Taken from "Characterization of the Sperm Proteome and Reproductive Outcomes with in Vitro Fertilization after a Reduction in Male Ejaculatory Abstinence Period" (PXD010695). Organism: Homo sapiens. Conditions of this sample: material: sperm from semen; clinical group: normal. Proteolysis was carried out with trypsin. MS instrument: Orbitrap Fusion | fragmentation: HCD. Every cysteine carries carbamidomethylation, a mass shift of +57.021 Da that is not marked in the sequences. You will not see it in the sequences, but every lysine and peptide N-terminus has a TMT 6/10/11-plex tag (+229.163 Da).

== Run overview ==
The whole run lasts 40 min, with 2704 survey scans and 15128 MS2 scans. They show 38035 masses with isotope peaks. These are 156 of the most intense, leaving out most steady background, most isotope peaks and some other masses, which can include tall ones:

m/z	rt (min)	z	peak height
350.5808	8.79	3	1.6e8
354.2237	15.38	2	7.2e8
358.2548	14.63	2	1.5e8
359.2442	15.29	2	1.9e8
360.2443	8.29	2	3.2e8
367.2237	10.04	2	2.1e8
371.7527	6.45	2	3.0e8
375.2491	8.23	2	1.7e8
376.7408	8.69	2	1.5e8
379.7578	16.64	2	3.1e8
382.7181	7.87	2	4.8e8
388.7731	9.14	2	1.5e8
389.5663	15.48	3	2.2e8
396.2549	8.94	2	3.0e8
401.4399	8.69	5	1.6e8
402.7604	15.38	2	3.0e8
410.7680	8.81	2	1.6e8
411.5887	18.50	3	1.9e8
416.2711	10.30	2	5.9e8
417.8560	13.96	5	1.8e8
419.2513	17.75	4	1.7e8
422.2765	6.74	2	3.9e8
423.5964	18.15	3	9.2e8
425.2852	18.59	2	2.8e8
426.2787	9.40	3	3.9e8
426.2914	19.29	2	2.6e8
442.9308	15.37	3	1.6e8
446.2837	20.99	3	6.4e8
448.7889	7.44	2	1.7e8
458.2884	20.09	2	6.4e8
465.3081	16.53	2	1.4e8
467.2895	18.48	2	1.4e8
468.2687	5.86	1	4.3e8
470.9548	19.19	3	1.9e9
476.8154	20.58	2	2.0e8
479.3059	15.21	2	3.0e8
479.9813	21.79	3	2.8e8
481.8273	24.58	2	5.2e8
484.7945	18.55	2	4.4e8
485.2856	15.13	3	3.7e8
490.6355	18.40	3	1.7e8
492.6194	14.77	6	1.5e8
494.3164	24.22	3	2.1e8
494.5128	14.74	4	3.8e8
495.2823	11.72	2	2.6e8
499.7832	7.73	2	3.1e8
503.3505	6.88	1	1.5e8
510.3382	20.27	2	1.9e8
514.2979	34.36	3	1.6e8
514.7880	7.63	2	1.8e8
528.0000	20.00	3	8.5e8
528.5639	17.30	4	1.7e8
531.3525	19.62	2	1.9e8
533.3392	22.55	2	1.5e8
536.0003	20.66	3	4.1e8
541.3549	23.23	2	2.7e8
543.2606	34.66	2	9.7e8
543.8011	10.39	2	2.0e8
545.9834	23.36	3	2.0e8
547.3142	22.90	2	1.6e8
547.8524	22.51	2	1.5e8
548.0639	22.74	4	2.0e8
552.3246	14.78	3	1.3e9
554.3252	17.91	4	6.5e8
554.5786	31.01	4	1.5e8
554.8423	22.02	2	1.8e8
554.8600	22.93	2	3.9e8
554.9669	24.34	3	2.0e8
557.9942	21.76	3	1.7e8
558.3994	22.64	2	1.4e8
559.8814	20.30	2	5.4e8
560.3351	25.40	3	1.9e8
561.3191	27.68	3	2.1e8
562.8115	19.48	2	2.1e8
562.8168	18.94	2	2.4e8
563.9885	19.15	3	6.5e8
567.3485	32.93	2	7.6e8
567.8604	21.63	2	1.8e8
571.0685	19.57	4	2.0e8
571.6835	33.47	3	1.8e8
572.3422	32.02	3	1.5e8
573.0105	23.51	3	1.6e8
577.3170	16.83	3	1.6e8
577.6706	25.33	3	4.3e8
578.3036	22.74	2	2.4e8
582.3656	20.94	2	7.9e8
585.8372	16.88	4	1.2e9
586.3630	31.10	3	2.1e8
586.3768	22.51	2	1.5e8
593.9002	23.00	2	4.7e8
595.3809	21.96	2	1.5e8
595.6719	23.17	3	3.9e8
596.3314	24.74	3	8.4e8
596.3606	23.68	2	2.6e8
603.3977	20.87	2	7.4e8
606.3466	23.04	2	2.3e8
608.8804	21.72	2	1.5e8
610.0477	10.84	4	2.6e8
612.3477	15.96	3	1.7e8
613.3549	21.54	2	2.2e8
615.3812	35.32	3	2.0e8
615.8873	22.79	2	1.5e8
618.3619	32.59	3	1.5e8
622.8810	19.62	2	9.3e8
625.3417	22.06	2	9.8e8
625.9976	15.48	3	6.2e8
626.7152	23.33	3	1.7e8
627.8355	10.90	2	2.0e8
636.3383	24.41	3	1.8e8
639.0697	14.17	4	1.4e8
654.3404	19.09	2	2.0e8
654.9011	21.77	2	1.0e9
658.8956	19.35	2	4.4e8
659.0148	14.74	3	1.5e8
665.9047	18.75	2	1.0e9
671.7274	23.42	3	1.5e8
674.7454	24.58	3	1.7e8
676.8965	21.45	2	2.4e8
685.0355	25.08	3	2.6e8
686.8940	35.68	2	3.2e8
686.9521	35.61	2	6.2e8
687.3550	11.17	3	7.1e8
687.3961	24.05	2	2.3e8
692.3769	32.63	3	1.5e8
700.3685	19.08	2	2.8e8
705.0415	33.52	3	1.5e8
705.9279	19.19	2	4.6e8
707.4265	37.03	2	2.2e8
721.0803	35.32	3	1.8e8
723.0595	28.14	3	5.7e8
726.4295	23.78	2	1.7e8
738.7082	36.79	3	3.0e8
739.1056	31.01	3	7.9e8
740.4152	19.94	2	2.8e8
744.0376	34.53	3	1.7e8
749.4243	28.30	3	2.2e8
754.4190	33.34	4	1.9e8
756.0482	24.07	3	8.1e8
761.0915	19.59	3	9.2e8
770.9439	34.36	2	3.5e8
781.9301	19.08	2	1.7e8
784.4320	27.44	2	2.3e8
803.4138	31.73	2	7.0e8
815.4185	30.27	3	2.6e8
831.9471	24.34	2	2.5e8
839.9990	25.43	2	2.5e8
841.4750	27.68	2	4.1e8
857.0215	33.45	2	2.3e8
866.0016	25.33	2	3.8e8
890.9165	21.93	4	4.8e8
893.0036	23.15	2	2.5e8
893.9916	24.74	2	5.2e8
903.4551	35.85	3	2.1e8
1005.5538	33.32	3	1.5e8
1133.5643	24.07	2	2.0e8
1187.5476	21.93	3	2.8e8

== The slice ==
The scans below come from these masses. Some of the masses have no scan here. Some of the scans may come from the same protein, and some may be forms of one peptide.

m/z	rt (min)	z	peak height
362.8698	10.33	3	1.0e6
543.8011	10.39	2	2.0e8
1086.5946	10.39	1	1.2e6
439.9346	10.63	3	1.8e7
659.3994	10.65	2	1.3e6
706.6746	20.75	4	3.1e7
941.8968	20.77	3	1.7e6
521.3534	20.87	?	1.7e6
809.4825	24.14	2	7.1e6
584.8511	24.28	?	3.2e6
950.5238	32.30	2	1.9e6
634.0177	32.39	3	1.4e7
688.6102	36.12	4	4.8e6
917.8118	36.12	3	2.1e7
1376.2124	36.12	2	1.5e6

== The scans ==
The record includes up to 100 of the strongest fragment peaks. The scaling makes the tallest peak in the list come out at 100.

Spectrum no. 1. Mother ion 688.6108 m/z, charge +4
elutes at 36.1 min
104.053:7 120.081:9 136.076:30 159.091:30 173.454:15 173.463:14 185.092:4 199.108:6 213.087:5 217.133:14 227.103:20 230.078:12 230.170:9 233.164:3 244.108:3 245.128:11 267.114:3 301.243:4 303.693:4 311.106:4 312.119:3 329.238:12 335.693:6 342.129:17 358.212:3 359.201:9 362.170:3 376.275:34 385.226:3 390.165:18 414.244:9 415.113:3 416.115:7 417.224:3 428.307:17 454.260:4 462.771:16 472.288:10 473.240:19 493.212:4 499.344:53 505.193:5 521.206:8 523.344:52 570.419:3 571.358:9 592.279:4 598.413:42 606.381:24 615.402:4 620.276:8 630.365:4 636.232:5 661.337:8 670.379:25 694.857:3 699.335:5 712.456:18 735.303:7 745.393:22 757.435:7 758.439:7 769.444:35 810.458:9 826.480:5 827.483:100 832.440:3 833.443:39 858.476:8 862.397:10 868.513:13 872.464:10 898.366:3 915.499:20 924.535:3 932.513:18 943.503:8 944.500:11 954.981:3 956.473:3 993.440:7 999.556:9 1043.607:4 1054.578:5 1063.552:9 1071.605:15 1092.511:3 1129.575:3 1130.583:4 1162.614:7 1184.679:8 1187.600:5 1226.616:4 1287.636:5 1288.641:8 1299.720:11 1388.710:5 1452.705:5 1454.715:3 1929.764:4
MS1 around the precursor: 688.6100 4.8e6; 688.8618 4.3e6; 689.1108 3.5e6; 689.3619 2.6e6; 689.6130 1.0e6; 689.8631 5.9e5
Best candidate: VVAVNDPFIDPEYMVYM(ox)FK 0.99
Source protein: Glyceraldehyde-3-phosphate dehydrogenase, testis-specific (GAPDHS, O14556)
Explained peaks: {"immonium M": 104.053, "immonium F": 120.081, "immonium Y": 136.076, "internal-DP-CO": 185.092, "internal-PE-CO": 199.108, "internal-DP": 213.087, "internal-PF-CO": 217.133, "internal-PE": 227.103, "internal-ND": 230.078, "tag ion": 230.170, "internal-PF": 245.128, "a1": 301.243, "y3-CH4SO 2+": 303.693, "internal-YM(ox)": 311.106, "b1": 329.238, "y3 2+": 335.693, "internal-DPE": 342.129, "internal-PFI": 358.212, "y1": 376.275, "y4-CH4SO 2+": 385.226, "internal-PEY": 390.165, "y4 2+": 417.224, "b2": 428.307, "internal-DPFI": 473.240, "b3": 499.344, "internal-DPEY": 505.193, "internal-PEYM": 521.206, "y2": 523.344, "a4": 570.419, "b4": 598.413, "y3-CH4SO": 606.381, "internal-PEYMV": 620.276, "y3": 670.379, "internal-PFIDPE": 699.335, "b5": 712.456, "y4-CH4SO": 769.444, "b6-NH3": 810.458, "b6": 827.483, "y4": 833.443, "y5-CH4SO": 868.513, "b7": 924.535, "y5": 932.513, "y6-CH4SO": 999.556, "a8": 1043.607, "b8-NH3": 1054.578, "y6": 1063.552, "b8": 1071.605, "y7-CH4SO": 1162.614, "b9": 1184.679, "y7": 1226.616, "b10": 1299.720, "y9-CH4SO": 1388.710, "y9": 1452.705}

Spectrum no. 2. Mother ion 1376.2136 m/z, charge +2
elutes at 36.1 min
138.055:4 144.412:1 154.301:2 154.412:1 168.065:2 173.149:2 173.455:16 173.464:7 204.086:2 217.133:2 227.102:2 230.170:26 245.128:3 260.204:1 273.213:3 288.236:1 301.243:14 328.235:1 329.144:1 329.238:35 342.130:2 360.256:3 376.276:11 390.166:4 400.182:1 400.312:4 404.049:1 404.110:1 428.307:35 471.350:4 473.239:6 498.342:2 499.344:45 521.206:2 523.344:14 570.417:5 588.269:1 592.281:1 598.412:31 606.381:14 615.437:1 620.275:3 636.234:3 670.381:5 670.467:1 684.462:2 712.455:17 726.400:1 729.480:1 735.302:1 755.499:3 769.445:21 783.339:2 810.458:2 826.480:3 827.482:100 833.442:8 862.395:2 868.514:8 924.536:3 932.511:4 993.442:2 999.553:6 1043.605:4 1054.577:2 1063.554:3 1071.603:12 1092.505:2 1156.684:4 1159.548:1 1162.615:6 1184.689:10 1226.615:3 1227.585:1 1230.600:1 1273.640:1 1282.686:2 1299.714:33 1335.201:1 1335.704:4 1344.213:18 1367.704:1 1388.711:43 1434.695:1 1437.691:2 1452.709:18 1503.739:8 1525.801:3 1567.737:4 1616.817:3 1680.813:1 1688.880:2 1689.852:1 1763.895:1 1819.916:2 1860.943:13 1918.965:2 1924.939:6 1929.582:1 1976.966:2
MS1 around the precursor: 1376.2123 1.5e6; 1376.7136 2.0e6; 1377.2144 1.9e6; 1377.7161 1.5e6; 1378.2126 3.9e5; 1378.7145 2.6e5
Same neutral mass as scan 1, at another charge and at about the same time. Shared peaks include scan 1's y1, y2, y3, y4, y5, y6, y7 and y9.
Best candidate: VVAVNDPFIDPEYMVYM(ox)FK 0.99
Source protein: Glyceraldehyde-3-phosphate dehydrogenase, testis-specific (GAPDHS, O14556)
Explained peaks: {"internal-PF-CO": 217.133, "internal-PE": 227.102, "tag ion": 230.170, "internal-PF": 245.128, "a1": 301.243, "internal-VND": 329.144, "b1": 329.238, "internal-DPE": 342.130, "y1": 376.276, "internal-PEY": 390.166, "internal-AVND": 400.182, "a2": 400.312, "b2": 428.307, "a3": 471.350, "internal-DPFI": 473.239, "b3": 499.344, "internal-PEYM": 521.206, "y2": 523.344, "a4": 570.417, "b4": 598.412, "y3-CH4SO": 606.381, "internal-PEYMV": 620.275, "y3": 670.381, "a5": 684.462, "b5": 712.455, "y4-CH4SO": 769.445, "internal-PEYMVY": 783.339, "b6-NH3": 810.458, "b6": 827.482, "y4": 833.442, "y5-CH4SO": 868.514, "b7": 924.536, "y5": 932.511, "y6-CH4SO": 999.553, "a8": 1043.605, "b8-NH3": 1054.577, "y6": 1063.554, "b8": 1071.603, "y7-CH4SO": 1162.615, "b9": 1184.689, "y7": 1226.615, "b10-NH3": 1282.686, "b10": 1299.714, "precursor-CH4SO 2+": 1344.213, "precursor-NH3 2+": 1367.704, "y9-CH4SO": 1388.711, "y9-H2O": 1434.695, "y9": 1452.709, "y10-CH4SO": 1503.739, "b12": 1525.801, "y10": 1567.737, "y11-CH4SO": 1616.817, "y11": 1680.813, "b13": 1688.880, "y12-CH4SO": 1763.895, "b14": 1819.916, "y13-CH4SO": 1860.943, "b15": 1918.965, "y13": 1924.939}

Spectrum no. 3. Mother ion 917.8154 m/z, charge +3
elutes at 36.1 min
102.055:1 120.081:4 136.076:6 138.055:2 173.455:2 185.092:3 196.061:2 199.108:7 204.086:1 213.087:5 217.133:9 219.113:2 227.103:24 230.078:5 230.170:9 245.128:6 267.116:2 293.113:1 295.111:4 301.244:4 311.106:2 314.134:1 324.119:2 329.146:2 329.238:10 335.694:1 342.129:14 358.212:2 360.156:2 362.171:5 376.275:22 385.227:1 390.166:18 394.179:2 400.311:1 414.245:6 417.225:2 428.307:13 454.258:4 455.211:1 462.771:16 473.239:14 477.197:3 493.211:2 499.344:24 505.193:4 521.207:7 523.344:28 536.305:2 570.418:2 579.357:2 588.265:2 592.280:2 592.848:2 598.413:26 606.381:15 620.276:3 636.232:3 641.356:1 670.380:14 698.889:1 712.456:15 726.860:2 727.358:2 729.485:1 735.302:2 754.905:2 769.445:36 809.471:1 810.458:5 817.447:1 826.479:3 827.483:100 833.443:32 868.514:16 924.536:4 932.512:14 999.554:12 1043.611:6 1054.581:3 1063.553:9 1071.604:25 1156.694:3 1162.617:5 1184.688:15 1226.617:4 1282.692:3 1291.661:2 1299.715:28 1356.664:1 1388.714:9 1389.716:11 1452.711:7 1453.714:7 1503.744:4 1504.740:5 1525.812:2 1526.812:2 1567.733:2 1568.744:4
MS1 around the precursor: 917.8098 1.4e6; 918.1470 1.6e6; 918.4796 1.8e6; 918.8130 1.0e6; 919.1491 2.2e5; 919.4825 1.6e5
The same neutral mass as scan 1, in a different charge state and at about the same time. Shared peaks include scan 1's y3, y3 2+, y4, y4 2+, y5, y6, y7 and y9.
Best candidate: VVAVNDPFIDPEYMVYM(ox)FK 0.99
Source protein: Glyceraldehyde-3-phosphate dehydrogenase, testis-specific (GAPDHS, O14556)
Explained peaks: {"immonium E": 102.055, "immonium F": 120.081, "immonium Y": 136.076, "internal-DP-CO": 185.092, "internal-PE-CO": 199.108, "internal-DP": 213.087, "internal-PF-CO": 217.133, "internal-PE": 227.103, "internal-ND": 230.078, "tag ion": 230.170, "internal-PF": 245.128, "internal-YM-CO": 267.116, "internal-EY": 293.113, "internal-YM": 295.111, "a1": 301.244, "internal-YM(ox)": 311.106, "internal-DPE-H2O": 324.119, "internal-VND": 329.146, "b1": 329.238, "y3 2+": 335.694, "internal-DPE": 342.129, "internal-PFI": 358.212, "internal-DPF": 360.156, "y1": 376.275, "y4-CH4SO 2+": 385.227, "internal-PEY": 390.166, "internal-YMV": 394.179, "a2": 400.311, "y4 2+": 417.225, "b2": 428.307, "internal-IDPE": 455.211, "internal-DPFI": 473.239, "b3": 499.344, "internal-DPEY": 505.193, "internal-PEYM": 521.207, "y2": 523.344, "a4": 570.418, "b4": 598.413, "y3-CH4SO": 606.381, "internal-PEYMV": 620.276, "y3": 670.380, "b5": 712.456, "y9 2+": 726.860, "y9 2+ isotope": 727.358, "y4-CH4SO": 769.445, "b6-H2O": 809.471, "b6-NH3": 810.458, "b6": 827.483, "y4": 833.443, "y5-CH4SO": 868.514, "b7": 924.536, "y5": 932.512, "y6-CH4SO": 999.554, "a8": 1043.611, "b8-NH3": 1054.581, "y6": 1063.553, "b8": 1071.604, "a9": 1156.694, "y7-CH4SO": 1162.617, "b9": 1184.688, "y7": 1226.617, "b10-NH3": 1282.692, "y8-CH4SO": 1291.661, "b10": 1299.715, "y9-CH4SO": 1388.714, "y9-CH4SO isotope": 1389.716, "y9": 1452.711, "y9 isotope": 1453.714, "y10-CH4SO": 1503.744, "y10-CH4SO isotope": 1504.740, "b12": 1525.812, "b12 isotope": 1526.812, "y10": 1567.733, "y10 isotope": 1568.744}

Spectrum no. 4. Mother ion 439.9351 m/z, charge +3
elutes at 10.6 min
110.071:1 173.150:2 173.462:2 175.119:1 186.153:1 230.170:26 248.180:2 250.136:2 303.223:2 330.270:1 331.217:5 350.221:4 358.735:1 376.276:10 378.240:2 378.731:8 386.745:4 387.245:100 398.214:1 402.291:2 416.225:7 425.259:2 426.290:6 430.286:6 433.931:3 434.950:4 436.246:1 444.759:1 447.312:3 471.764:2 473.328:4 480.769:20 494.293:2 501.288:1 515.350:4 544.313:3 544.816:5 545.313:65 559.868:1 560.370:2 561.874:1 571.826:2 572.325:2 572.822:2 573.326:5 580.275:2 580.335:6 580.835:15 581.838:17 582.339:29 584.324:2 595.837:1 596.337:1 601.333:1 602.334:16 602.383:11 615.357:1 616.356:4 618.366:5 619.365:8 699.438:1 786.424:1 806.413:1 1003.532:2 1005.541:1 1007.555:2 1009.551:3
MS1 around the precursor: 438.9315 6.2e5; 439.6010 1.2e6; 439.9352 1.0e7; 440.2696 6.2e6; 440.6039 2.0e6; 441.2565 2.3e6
Best candidate: TVDGPSRK 0.99
Source protein: Glyceraldehyde-3-phosphate dehydrogenase, testis-specific (GAPDHS, O14556)
Explained peaks: {"tag ion": 230.170, "a1": 303.223, "b1": 331.217, "y4-NH3 2+": 350.221, "y4 2+": 358.735, "y1": 376.276, "y5-H2O 2+": 378.240, "y5-NH3 2+": 378.731, "y5 2+": 387.245, "internal-GPSR": 398.214, "a2": 402.291, "b2": 430.286, "precursor-H2O 3+": 433.931, "y6-NH3 2+": 436.246, "y6 2+": 444.759, "b7 2+": 471.764, "y7 2+": 494.293, "y2-NH3": 515.350, "b3": 545.313, "b4-H2O": 584.324, "b4": 602.334, "y3-NH3": 602.383, "y4-NH3": 699.438, "b6": 786.424}

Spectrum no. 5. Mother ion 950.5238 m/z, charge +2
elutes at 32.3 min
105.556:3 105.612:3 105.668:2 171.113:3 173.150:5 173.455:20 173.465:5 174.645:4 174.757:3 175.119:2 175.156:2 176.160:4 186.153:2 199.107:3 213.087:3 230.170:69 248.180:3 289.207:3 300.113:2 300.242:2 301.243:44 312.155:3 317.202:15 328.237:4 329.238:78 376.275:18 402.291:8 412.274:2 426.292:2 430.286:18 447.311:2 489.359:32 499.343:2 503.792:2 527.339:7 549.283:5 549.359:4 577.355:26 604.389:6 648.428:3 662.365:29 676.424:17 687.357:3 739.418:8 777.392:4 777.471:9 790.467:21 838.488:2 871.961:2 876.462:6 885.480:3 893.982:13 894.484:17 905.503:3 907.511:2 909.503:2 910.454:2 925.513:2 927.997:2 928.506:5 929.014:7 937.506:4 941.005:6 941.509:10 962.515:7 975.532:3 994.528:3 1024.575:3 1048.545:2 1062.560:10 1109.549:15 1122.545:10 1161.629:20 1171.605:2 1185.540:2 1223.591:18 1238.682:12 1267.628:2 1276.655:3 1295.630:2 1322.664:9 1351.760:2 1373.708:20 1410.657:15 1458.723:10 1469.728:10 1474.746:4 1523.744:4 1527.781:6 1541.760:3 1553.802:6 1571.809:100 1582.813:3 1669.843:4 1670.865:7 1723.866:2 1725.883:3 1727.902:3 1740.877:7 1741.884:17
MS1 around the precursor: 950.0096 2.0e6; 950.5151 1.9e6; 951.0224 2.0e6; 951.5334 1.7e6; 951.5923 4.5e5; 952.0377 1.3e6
Best candidate: VPTPDVSVVDLTCRL 0.99
Source protein: Glyceraldehyde-3-phosphate dehydrogenase, testis-specific (GAPDHS, O14556)
Explained peaks: {"internal-PT-CO": 171.113, "internal-PT": 199.107, "internal-PD": 213.087, "tag ion": 230.170, "a1": 301.243, "internal-PDV": 312.155, "b1": 329.238, "b2": 426.292, "a3": 499.343, "b3": 527.339, "y4": 549.283, "y5": 662.365, "y12 2+": 687.357, "b5": 739.418, "y6": 777.392, "b6": 838.488, "y7": 876.462, "b7-H2O": 907.511, "b7": 925.513, "y8": 975.532, "y9": 1062.560, "y10": 1161.629, "b10": 1238.682, "y11": 1276.655, "b11": 1351.760, "y12": 1373.708, "y13": 1474.746, "y14-H2O": 1553.802, "y14": 1571.809}

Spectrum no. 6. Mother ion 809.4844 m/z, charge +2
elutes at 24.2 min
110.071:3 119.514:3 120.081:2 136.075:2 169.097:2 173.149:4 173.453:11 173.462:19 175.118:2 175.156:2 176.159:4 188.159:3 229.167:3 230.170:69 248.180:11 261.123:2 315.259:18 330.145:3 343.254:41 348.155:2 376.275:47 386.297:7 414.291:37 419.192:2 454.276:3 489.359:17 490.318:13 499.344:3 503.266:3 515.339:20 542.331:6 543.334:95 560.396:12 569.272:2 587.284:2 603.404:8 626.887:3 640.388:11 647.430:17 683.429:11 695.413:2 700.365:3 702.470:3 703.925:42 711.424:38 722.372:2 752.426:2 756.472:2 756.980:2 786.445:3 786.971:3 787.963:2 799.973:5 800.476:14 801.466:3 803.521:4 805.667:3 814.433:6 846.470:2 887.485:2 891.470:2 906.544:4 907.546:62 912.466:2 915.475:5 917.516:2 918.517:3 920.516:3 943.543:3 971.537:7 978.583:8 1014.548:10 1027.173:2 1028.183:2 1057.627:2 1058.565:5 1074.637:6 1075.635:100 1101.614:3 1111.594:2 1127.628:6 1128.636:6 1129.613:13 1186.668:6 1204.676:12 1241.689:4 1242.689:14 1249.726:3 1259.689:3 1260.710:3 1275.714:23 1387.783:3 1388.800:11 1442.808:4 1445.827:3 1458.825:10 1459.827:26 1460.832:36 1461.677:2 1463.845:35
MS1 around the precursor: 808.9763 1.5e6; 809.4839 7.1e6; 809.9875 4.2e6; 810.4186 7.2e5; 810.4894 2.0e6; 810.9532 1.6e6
Best candidate: LAQ(deam)PAPYSAIK 0.99
Source protein: Glyceraldehyde-3-phosphate dehydrogenase, testis-specific (GAPDHS, O14556)
Explained peaks: {"immonium Y": 136.075, "internal-PA": 169.097, "tag ion": 230.170, "internal-PY": 261.123, "a1": 315.259, "internal-PYS-H2O": 330.145, "b1": 343.254, "internal-PYS": 348.155, "y1": 376.275, "a2": 386.297, "b2": 414.291, "internal-APYS": 419.192, "y6 2+": 454.276, "y2": 489.359, "a3": 515.339, "b3": 543.334, "y3": 560.396, "internal-PAPYSA": 587.284, "b4": 640.388, "y4": 647.430, "a5": 683.429, "b5": 711.424, "precursor-H2O 2+": 800.476, "y6": 907.546, "a7": 943.543, "b7": 971.537, "y7": 978.583, "y8-H2O": 1057.627, "b8": 1058.565, "y8": 1075.635, "a9": 1101.614, "b9-H2O": 1111.594, "b9": 1129.613, "y9-H2O": 1186.668, "y9": 1204.676, "b10": 1242.689, "y10": 1275.714}

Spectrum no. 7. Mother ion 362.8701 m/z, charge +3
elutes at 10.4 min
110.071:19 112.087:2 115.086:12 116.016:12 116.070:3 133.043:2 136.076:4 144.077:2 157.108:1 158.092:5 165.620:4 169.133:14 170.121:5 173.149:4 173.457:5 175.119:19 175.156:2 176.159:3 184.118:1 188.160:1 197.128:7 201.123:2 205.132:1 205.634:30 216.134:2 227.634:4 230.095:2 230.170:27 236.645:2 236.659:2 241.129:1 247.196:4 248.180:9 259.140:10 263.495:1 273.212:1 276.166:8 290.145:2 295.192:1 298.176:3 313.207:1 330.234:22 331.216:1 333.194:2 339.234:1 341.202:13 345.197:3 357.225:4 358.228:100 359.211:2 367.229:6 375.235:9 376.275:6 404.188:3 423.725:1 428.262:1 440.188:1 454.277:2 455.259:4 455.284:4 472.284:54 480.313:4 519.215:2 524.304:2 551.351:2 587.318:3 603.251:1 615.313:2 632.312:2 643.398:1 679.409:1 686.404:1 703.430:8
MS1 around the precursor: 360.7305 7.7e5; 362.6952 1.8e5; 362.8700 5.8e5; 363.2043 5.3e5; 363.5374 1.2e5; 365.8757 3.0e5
Best candidate: QPCPVTR 0.99
Source protein: Glyceraldehyde-3-phosphate dehydrogenase, testis-specific (GAPDHS, O14556)
Explained peaks: {"immonium R-NH3": 112.087, "immonium C(cam)": 133.043, "y1-H2O": 157.108, "y1-NH3": 158.092, "internal-PV-CO": 169.133, "y1": 175.119, "internal-PV": 197.128, "internal-VT": 201.123, "tag ion": 230.170, "y4 2+": 236.645, "y2-NH3": 259.140, "y2": 276.166, "internal-PVT": 298.176, "a1": 330.234, "y3-H2O": 357.225, "b1": 358.228, "y3": 375.235, "y4-H2O": 454.277, "y4-NH3": 455.259, "b2": 455.284, "y4": 472.284, "a3": 587.318, "b3": 615.313, "y5": 632.312}

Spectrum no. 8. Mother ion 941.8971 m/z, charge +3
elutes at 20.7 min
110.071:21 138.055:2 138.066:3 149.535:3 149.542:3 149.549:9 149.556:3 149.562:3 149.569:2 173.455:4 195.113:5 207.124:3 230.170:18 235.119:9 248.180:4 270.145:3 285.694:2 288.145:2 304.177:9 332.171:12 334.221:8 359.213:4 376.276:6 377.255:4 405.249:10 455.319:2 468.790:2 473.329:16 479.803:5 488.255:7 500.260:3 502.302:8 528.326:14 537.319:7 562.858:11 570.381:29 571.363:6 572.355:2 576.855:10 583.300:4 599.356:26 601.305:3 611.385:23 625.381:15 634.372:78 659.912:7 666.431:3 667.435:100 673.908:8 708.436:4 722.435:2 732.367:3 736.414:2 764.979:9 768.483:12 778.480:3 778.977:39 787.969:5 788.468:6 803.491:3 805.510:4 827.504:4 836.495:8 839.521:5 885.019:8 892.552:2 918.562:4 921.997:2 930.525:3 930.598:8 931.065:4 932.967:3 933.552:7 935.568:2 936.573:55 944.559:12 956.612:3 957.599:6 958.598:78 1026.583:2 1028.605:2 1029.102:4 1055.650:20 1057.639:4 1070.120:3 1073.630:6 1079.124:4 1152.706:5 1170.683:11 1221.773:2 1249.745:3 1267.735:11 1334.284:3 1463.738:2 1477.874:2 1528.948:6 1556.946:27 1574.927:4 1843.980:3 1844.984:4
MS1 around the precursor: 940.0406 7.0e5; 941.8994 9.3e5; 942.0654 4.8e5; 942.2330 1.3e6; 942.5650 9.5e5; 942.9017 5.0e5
Best candidate: EEIKPPPPPLPPHPATPPPK 0.99
Source protein: Glyceraldehyde-3-phosphate dehydrogenase, testis-specific (GAPDHS, O14556)
Explained peaks: {"immonium H": 110.071, "internal-PP": 195.113, "internal-PH-CO": 207.124, "tag ion": 230.170, "internal-PH": 235.119, "internal-PAT": 270.145, "y3 2+": 285.694, "internal-PPH": 332.171, "y4 2+": 334.221, "b1": 359.213, "y1": 376.276, "internal-PPPL": 405.249, "y2-H2O": 455.319, "y7 2+": 468.790, "y2": 473.329, "b4 2+": 479.803, "b2": 488.255, "internal-PPHPA": 500.260, "internal-PPPPL": 502.302, "b5 2+": 528.326, "y8 2+": 537.319, "y3": 570.381, "b6 2+": 576.855, "internal-PPPPPL": 599.356, "internal-PPHPAT": 601.305, "b7 2+": 625.381, "y10 2+": 634.372, "y4": 667.435, "b8 2+": 673.908, "b9 2+": 722.435, "y5": 768.483, "b10 2+": 778.977, "y13 2+": 787.969, "y13 2+ isotope": 788.468, "b11 2+": 827.504, "y14 2+": 836.495, "y6": 839.521, "y15 2+": 885.019, "y7-H2O": 918.562, "a4": 930.598, "y16 2+": 933.552, "y7": 936.573, "b13 2+": 944.559, "b4": 958.598, "b15 2+": 1028.605, "b15 2+ isotope": 1029.102, "b5": 1055.650, "b16-H2O 2+": 1070.120, "y8": 1073.630, "b16 2+": 1079.124, "b6": 1152.706, "y9": 1170.683, "b7": 1249.745, "y10": 1267.735, "y12": 1477.874, "a10": 1528.948, "b10": 1556.946, "y13": 1574.927}

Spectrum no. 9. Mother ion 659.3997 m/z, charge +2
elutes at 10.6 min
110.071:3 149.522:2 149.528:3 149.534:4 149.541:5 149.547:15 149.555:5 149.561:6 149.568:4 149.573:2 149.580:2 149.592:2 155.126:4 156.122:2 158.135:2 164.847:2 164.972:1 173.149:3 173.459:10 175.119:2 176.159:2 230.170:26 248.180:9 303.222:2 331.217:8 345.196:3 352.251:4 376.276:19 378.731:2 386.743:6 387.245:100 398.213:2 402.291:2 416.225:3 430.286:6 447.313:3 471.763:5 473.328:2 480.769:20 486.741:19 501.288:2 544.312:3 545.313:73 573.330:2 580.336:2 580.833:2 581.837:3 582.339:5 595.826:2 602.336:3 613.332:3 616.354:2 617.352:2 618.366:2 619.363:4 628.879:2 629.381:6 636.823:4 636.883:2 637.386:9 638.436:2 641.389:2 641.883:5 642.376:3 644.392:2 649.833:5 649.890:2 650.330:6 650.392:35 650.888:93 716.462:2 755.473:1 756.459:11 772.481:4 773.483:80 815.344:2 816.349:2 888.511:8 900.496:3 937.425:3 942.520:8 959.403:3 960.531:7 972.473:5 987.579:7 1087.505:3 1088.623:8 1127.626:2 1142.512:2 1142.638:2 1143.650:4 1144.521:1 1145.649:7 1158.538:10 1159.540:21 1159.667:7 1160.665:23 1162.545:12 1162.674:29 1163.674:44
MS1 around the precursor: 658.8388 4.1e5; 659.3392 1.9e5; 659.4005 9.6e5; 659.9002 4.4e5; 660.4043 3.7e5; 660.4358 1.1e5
Same neutral mass as scan 4, at another charge and at about the same time. The peaks in common include scan 4's b1, b2, b3, b4, b7 2+, y1 and y5 2+.
Best candidate: TVDGPSRK 0.90
Source protein: Glyceraldehyde-3-phosphate dehydrogenase, testis-specific (GAPDHS, O14556)
Explained peaks: {"tag ion": 230.170, "a1": 303.222, "b1": 331.217, "y1": 376.276, "y5-NH3 2+": 378.731, "y5 2+": 387.245, "internal-GPSR": 398.213, "a2": 402.291, "b2": 430.286, "b7 2+": 471.763, "b3": 545.313, "b4": 602.336, "precursor-H2O 2+": 650.392, "precursor-NH3 2+": 650.888, "y4": 716.462, "y5-H2O": 755.473, "y5-NH3": 756.459, "y5": 773.483, "y6": 888.511, "b7": 942.520, "y7": 987.579}

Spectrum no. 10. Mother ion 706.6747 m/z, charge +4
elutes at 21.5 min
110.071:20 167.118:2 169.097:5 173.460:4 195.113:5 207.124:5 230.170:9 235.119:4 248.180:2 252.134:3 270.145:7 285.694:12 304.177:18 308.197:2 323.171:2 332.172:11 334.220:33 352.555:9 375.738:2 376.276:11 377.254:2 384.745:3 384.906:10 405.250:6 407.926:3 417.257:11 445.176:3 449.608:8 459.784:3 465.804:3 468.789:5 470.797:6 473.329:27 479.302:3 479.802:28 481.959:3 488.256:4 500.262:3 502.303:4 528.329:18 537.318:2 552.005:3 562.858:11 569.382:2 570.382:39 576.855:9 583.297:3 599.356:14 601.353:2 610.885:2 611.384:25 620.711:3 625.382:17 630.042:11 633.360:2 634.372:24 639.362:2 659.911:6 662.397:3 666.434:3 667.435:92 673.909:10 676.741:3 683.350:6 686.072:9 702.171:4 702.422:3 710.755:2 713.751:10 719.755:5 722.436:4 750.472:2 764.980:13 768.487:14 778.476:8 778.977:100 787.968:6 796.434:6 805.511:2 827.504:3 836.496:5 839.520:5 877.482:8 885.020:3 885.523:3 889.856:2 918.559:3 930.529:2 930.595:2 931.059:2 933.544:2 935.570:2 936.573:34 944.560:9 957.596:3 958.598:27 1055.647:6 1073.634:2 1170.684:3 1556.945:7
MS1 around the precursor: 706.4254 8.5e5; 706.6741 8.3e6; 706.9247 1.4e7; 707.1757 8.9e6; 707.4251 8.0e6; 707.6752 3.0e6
The same neutral mass as scan 8, in a different charge state. Shared peaks include that scan's y8, y8 2+, y9, y10 2+, y13 2+, y14 2+, y15 2+ and y16 2+.
Best candidate: EEIKPPPPPLPPHPATPPPK 0.99
Source protein: Glyceraldehyde-3-phosphate dehydrogenase, testis-specific (GAPDHS, O14556)
Explained peaks: {"immonium H": 110.071, "internal-PP-CO": 167.118, "internal-PA": 169.097, "internal-PP": 195.113, "internal-PH-CO": 207.124, "tag ion": 230.170, "internal-PH": 235.119, "internal-PAT-H2O": 252.134, "internal-PAT": 270.145, "y3 2+": 285.694, "internal-PPL": 308.197, "internal-PPH": 332.172, "y4 2+": 334.220, "y5-H2O 2+": 375.738, "y1": 376.276, "y5 2+": 384.745, "internal-PPPL": 405.250, "y7-H2O 2+": 459.784, "y7 2+": 468.789, "b4-H2O 2+": 470.797, "y2": 473.329, "b4 2+": 479.802, "b2": 488.256, "internal-PPHPA": 500.262, "internal-PPPPL": 502.303, "b5 2+": 528.329, "y8 2+": 537.318, "y3": 570.382, "b6 2+": 576.855, "internal-PPPPPL": 599.356, "b7 2+": 625.382, "b13 3+": 630.042, "y10 2+": 634.372, "internal-PPLPPH": 639.362, "b14 3+": 662.397, "y4": 667.435, "b8 2+": 673.909, "b15 3+": 686.072, "precursor-H2O 4+": 702.171, "precursor-NH3 4+": 702.422, "b16 3+": 719.755, "b9 2+": 722.436, "y5-H2O": 750.472, "y5": 768.487, "b10 2+": 778.977, "y13 2+": 787.968, "b11 2+": 827.504, "y14 2+": 836.496, "y6": 839.520, "y15 2+": 885.020, "y15 2+ isotope": 885.523, "y7-H2O": 918.559, "y16 2+": 933.544, "y7": 936.573, "b13 2+": 944.560, "b4": 958.598, "b5": 1055.647, "y8": 1073.634, "y9": 1170.684, "b10": 1556.945}

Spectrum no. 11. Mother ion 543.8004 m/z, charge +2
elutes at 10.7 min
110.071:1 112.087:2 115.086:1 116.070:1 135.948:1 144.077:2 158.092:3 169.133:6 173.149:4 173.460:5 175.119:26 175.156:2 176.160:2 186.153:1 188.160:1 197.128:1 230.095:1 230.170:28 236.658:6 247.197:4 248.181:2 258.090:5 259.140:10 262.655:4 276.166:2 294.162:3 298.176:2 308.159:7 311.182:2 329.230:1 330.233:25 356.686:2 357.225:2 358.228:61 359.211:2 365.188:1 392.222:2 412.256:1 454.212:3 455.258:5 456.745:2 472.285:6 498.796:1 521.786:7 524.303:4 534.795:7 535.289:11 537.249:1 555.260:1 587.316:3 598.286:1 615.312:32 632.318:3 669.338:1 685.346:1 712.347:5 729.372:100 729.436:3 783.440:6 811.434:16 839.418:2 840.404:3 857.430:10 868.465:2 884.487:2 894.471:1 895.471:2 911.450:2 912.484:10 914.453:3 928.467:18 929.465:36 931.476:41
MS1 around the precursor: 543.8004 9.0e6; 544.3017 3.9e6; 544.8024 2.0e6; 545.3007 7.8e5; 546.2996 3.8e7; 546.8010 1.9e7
The same neutral mass as scan 7, in a different charge state and at about the same time. Shared peaks include that scan's b1, b3, y1, y2, y4 and y5.
Best candidate: QPCPVTR 0.98
Source protein: Glyceraldehyde-3-phosphate dehydrogenase, testis-specific (GAPDHS, O14556)
Explained peaks: {"immonium R-NH3": 112.087, "y1-NH3": 158.092, "internal-PV-CO": 169.133, "y1": 175.119, "internal-PV": 197.128, "internal-PC-CO": 230.095, "tag ion": 230.170, "internal-PC": 258.090, "y2-NH3": 259.140, "y2": 276.166, "internal-PVT": 298.176, "a1": 330.233, "y3-H2O": 357.225, "b1": 358.228, "y6 2+": 365.188, "internal-PCPV": 454.212, "y4-NH3": 455.258, "y4": 472.285, "precursor-H2O 2+": 534.795, "precursor-NH3 2+": 535.289, "internal-PCPVT": 555.260, "a3": 587.316, "b3-NH3": 598.286, "b3": 615.312, "y5": 632.318, "y6-NH3": 712.347, "y6": 729.372, "a5": 783.440, "b5": 811.434, "a6": 884.487, "b6-H2O": 894.471, "b6": 912.484}

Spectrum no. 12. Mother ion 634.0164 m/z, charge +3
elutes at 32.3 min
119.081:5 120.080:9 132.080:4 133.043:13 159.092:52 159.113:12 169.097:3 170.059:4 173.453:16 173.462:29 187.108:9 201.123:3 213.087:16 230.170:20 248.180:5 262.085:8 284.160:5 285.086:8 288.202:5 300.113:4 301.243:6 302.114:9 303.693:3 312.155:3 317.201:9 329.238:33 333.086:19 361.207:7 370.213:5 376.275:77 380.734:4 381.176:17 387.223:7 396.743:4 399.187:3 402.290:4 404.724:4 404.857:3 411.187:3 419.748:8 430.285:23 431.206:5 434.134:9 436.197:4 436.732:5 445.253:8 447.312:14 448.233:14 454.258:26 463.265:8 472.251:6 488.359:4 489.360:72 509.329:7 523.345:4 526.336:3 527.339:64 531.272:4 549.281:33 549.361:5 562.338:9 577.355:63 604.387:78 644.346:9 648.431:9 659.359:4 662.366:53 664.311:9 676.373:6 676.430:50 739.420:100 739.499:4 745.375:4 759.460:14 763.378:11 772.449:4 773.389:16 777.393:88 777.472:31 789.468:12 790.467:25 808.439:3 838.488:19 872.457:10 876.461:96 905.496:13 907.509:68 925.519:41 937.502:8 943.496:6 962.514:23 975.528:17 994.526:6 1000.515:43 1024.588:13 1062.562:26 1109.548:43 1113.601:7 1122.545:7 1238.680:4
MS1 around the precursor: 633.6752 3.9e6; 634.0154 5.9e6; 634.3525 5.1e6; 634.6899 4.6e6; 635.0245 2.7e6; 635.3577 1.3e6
Same neutral mass as scan 5, in a different charge state and at about the same time. Recurring here: scan 5's b7, b10, y4, y5, y6, y7, y8 and y9.
Best candidate: VPTPDVSVVDLTCRL 0.99
Source protein: Glyceraldehyde-3-phosphate dehydrogenase, testis-specific (GAPDHS, O14556)
Explained peaks: {"immonium C(cam)": 133.043, "tag ion": 230.170, "y2": 288.202, "a1": 301.243, "internal-PDV": 312.155, "b1": 329.238, "internal-PDVS": 399.187, "internal-PTPD": 411.187, "y3-NH3": 431.206, "y3": 448.233, "b3-H2O": 509.329, "b3": 527.339, "y4-H2O": 531.272, "y4": 549.281, "y5": 662.366, "b5": 739.420, "y6": 777.393, "b6": 838.488, "y7": 876.461, "b7-H2O": 907.509, "b7": 925.519, "y8": 975.528, "b8": 1024.588, "y9": 1062.562, "b10": 1238.680}

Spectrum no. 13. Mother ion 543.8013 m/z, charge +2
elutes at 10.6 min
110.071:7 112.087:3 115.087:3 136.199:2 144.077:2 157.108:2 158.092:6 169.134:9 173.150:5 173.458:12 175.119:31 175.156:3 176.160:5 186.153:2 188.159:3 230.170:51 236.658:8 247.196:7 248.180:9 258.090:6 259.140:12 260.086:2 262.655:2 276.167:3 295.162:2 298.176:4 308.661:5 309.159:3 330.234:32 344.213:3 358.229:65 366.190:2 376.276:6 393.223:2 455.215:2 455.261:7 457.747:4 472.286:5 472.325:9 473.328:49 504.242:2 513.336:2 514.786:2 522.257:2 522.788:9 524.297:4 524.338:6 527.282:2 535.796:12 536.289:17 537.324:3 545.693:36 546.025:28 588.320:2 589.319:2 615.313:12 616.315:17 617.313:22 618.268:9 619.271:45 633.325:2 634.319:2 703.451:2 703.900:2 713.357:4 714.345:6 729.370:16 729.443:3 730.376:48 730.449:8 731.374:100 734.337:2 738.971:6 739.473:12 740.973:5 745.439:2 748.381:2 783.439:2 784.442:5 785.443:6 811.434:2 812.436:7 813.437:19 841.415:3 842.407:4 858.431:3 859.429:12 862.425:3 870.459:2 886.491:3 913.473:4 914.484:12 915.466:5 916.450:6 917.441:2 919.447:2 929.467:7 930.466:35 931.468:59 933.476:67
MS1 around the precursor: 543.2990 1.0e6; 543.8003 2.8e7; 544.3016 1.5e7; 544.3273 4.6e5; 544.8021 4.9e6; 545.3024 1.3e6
Same neutral mass as scan 7, in a different charge state and at about the same time. Shared peaks include that scan's b1, b3, y1, y2 and y4.
Best candidate: QPCPVTR 0.85
Source protein: Glyceraldehyde-3-phosphate dehydrogenase, testis-specific (GAPDHS, O14556)
Explained peaks: {"immonium R-NH3": 112.087, "y1-H2O": 157.108, "y1-NH3": 158.092, "y1": 175.119, "tag ion": 230.170, "y2-NH3": 259.140, "y2": 276.167, "a1": 330.234, "b1": 358.229, "y4-NH3": 455.261, "y4": 472.286, "b3": 615.313, "y6": 729.370, "a5": 783.439, "b5": 811.434}

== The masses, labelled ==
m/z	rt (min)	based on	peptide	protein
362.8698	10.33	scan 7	QPCPVTR	GAPDHS
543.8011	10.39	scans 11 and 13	QPCPVTR	GAPDHS
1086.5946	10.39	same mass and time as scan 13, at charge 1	QPCPVTR	GAPDHS
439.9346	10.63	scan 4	TVDGPSRK	GAPDHS
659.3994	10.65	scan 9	TVDGPSRK	GAPDHS
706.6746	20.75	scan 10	EEIKPPPPPLPPHPATPPPK	GAPDHS
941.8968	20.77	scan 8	EEIKPPPPPLPPHPATPPPK	GAPDHS
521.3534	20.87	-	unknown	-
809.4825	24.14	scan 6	LAQ(deam)PAPYSAIK	GAPDHS
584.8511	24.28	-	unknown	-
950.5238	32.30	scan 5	VPTPDVSVVDLTCRL	GAPDHS
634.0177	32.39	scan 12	VPTPDVSVVDLTCRL	GAPDHS
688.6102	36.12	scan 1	VVAVNDPFIDPEYMVYM(ox)FK	GAPDHS
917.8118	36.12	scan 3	VVAVNDPFIDPEYMVYM(ox)FK	GAPDHS
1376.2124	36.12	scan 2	VVAVNDPFIDPEYMVYM(ox)FK	GAPDHS

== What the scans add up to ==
- Scans 1, 2, 3, 4, 5, 6, 7, 8, 9, 10, 11, 12 and 13: 6 peptides of Glyceraldehyde-3-phosphate dehydrogenase, testis-specific (GAPDHS, O14556). These scans cover residues 19-25, 49-68, 101-119, 259-266 and 307-331 of its 408 residues.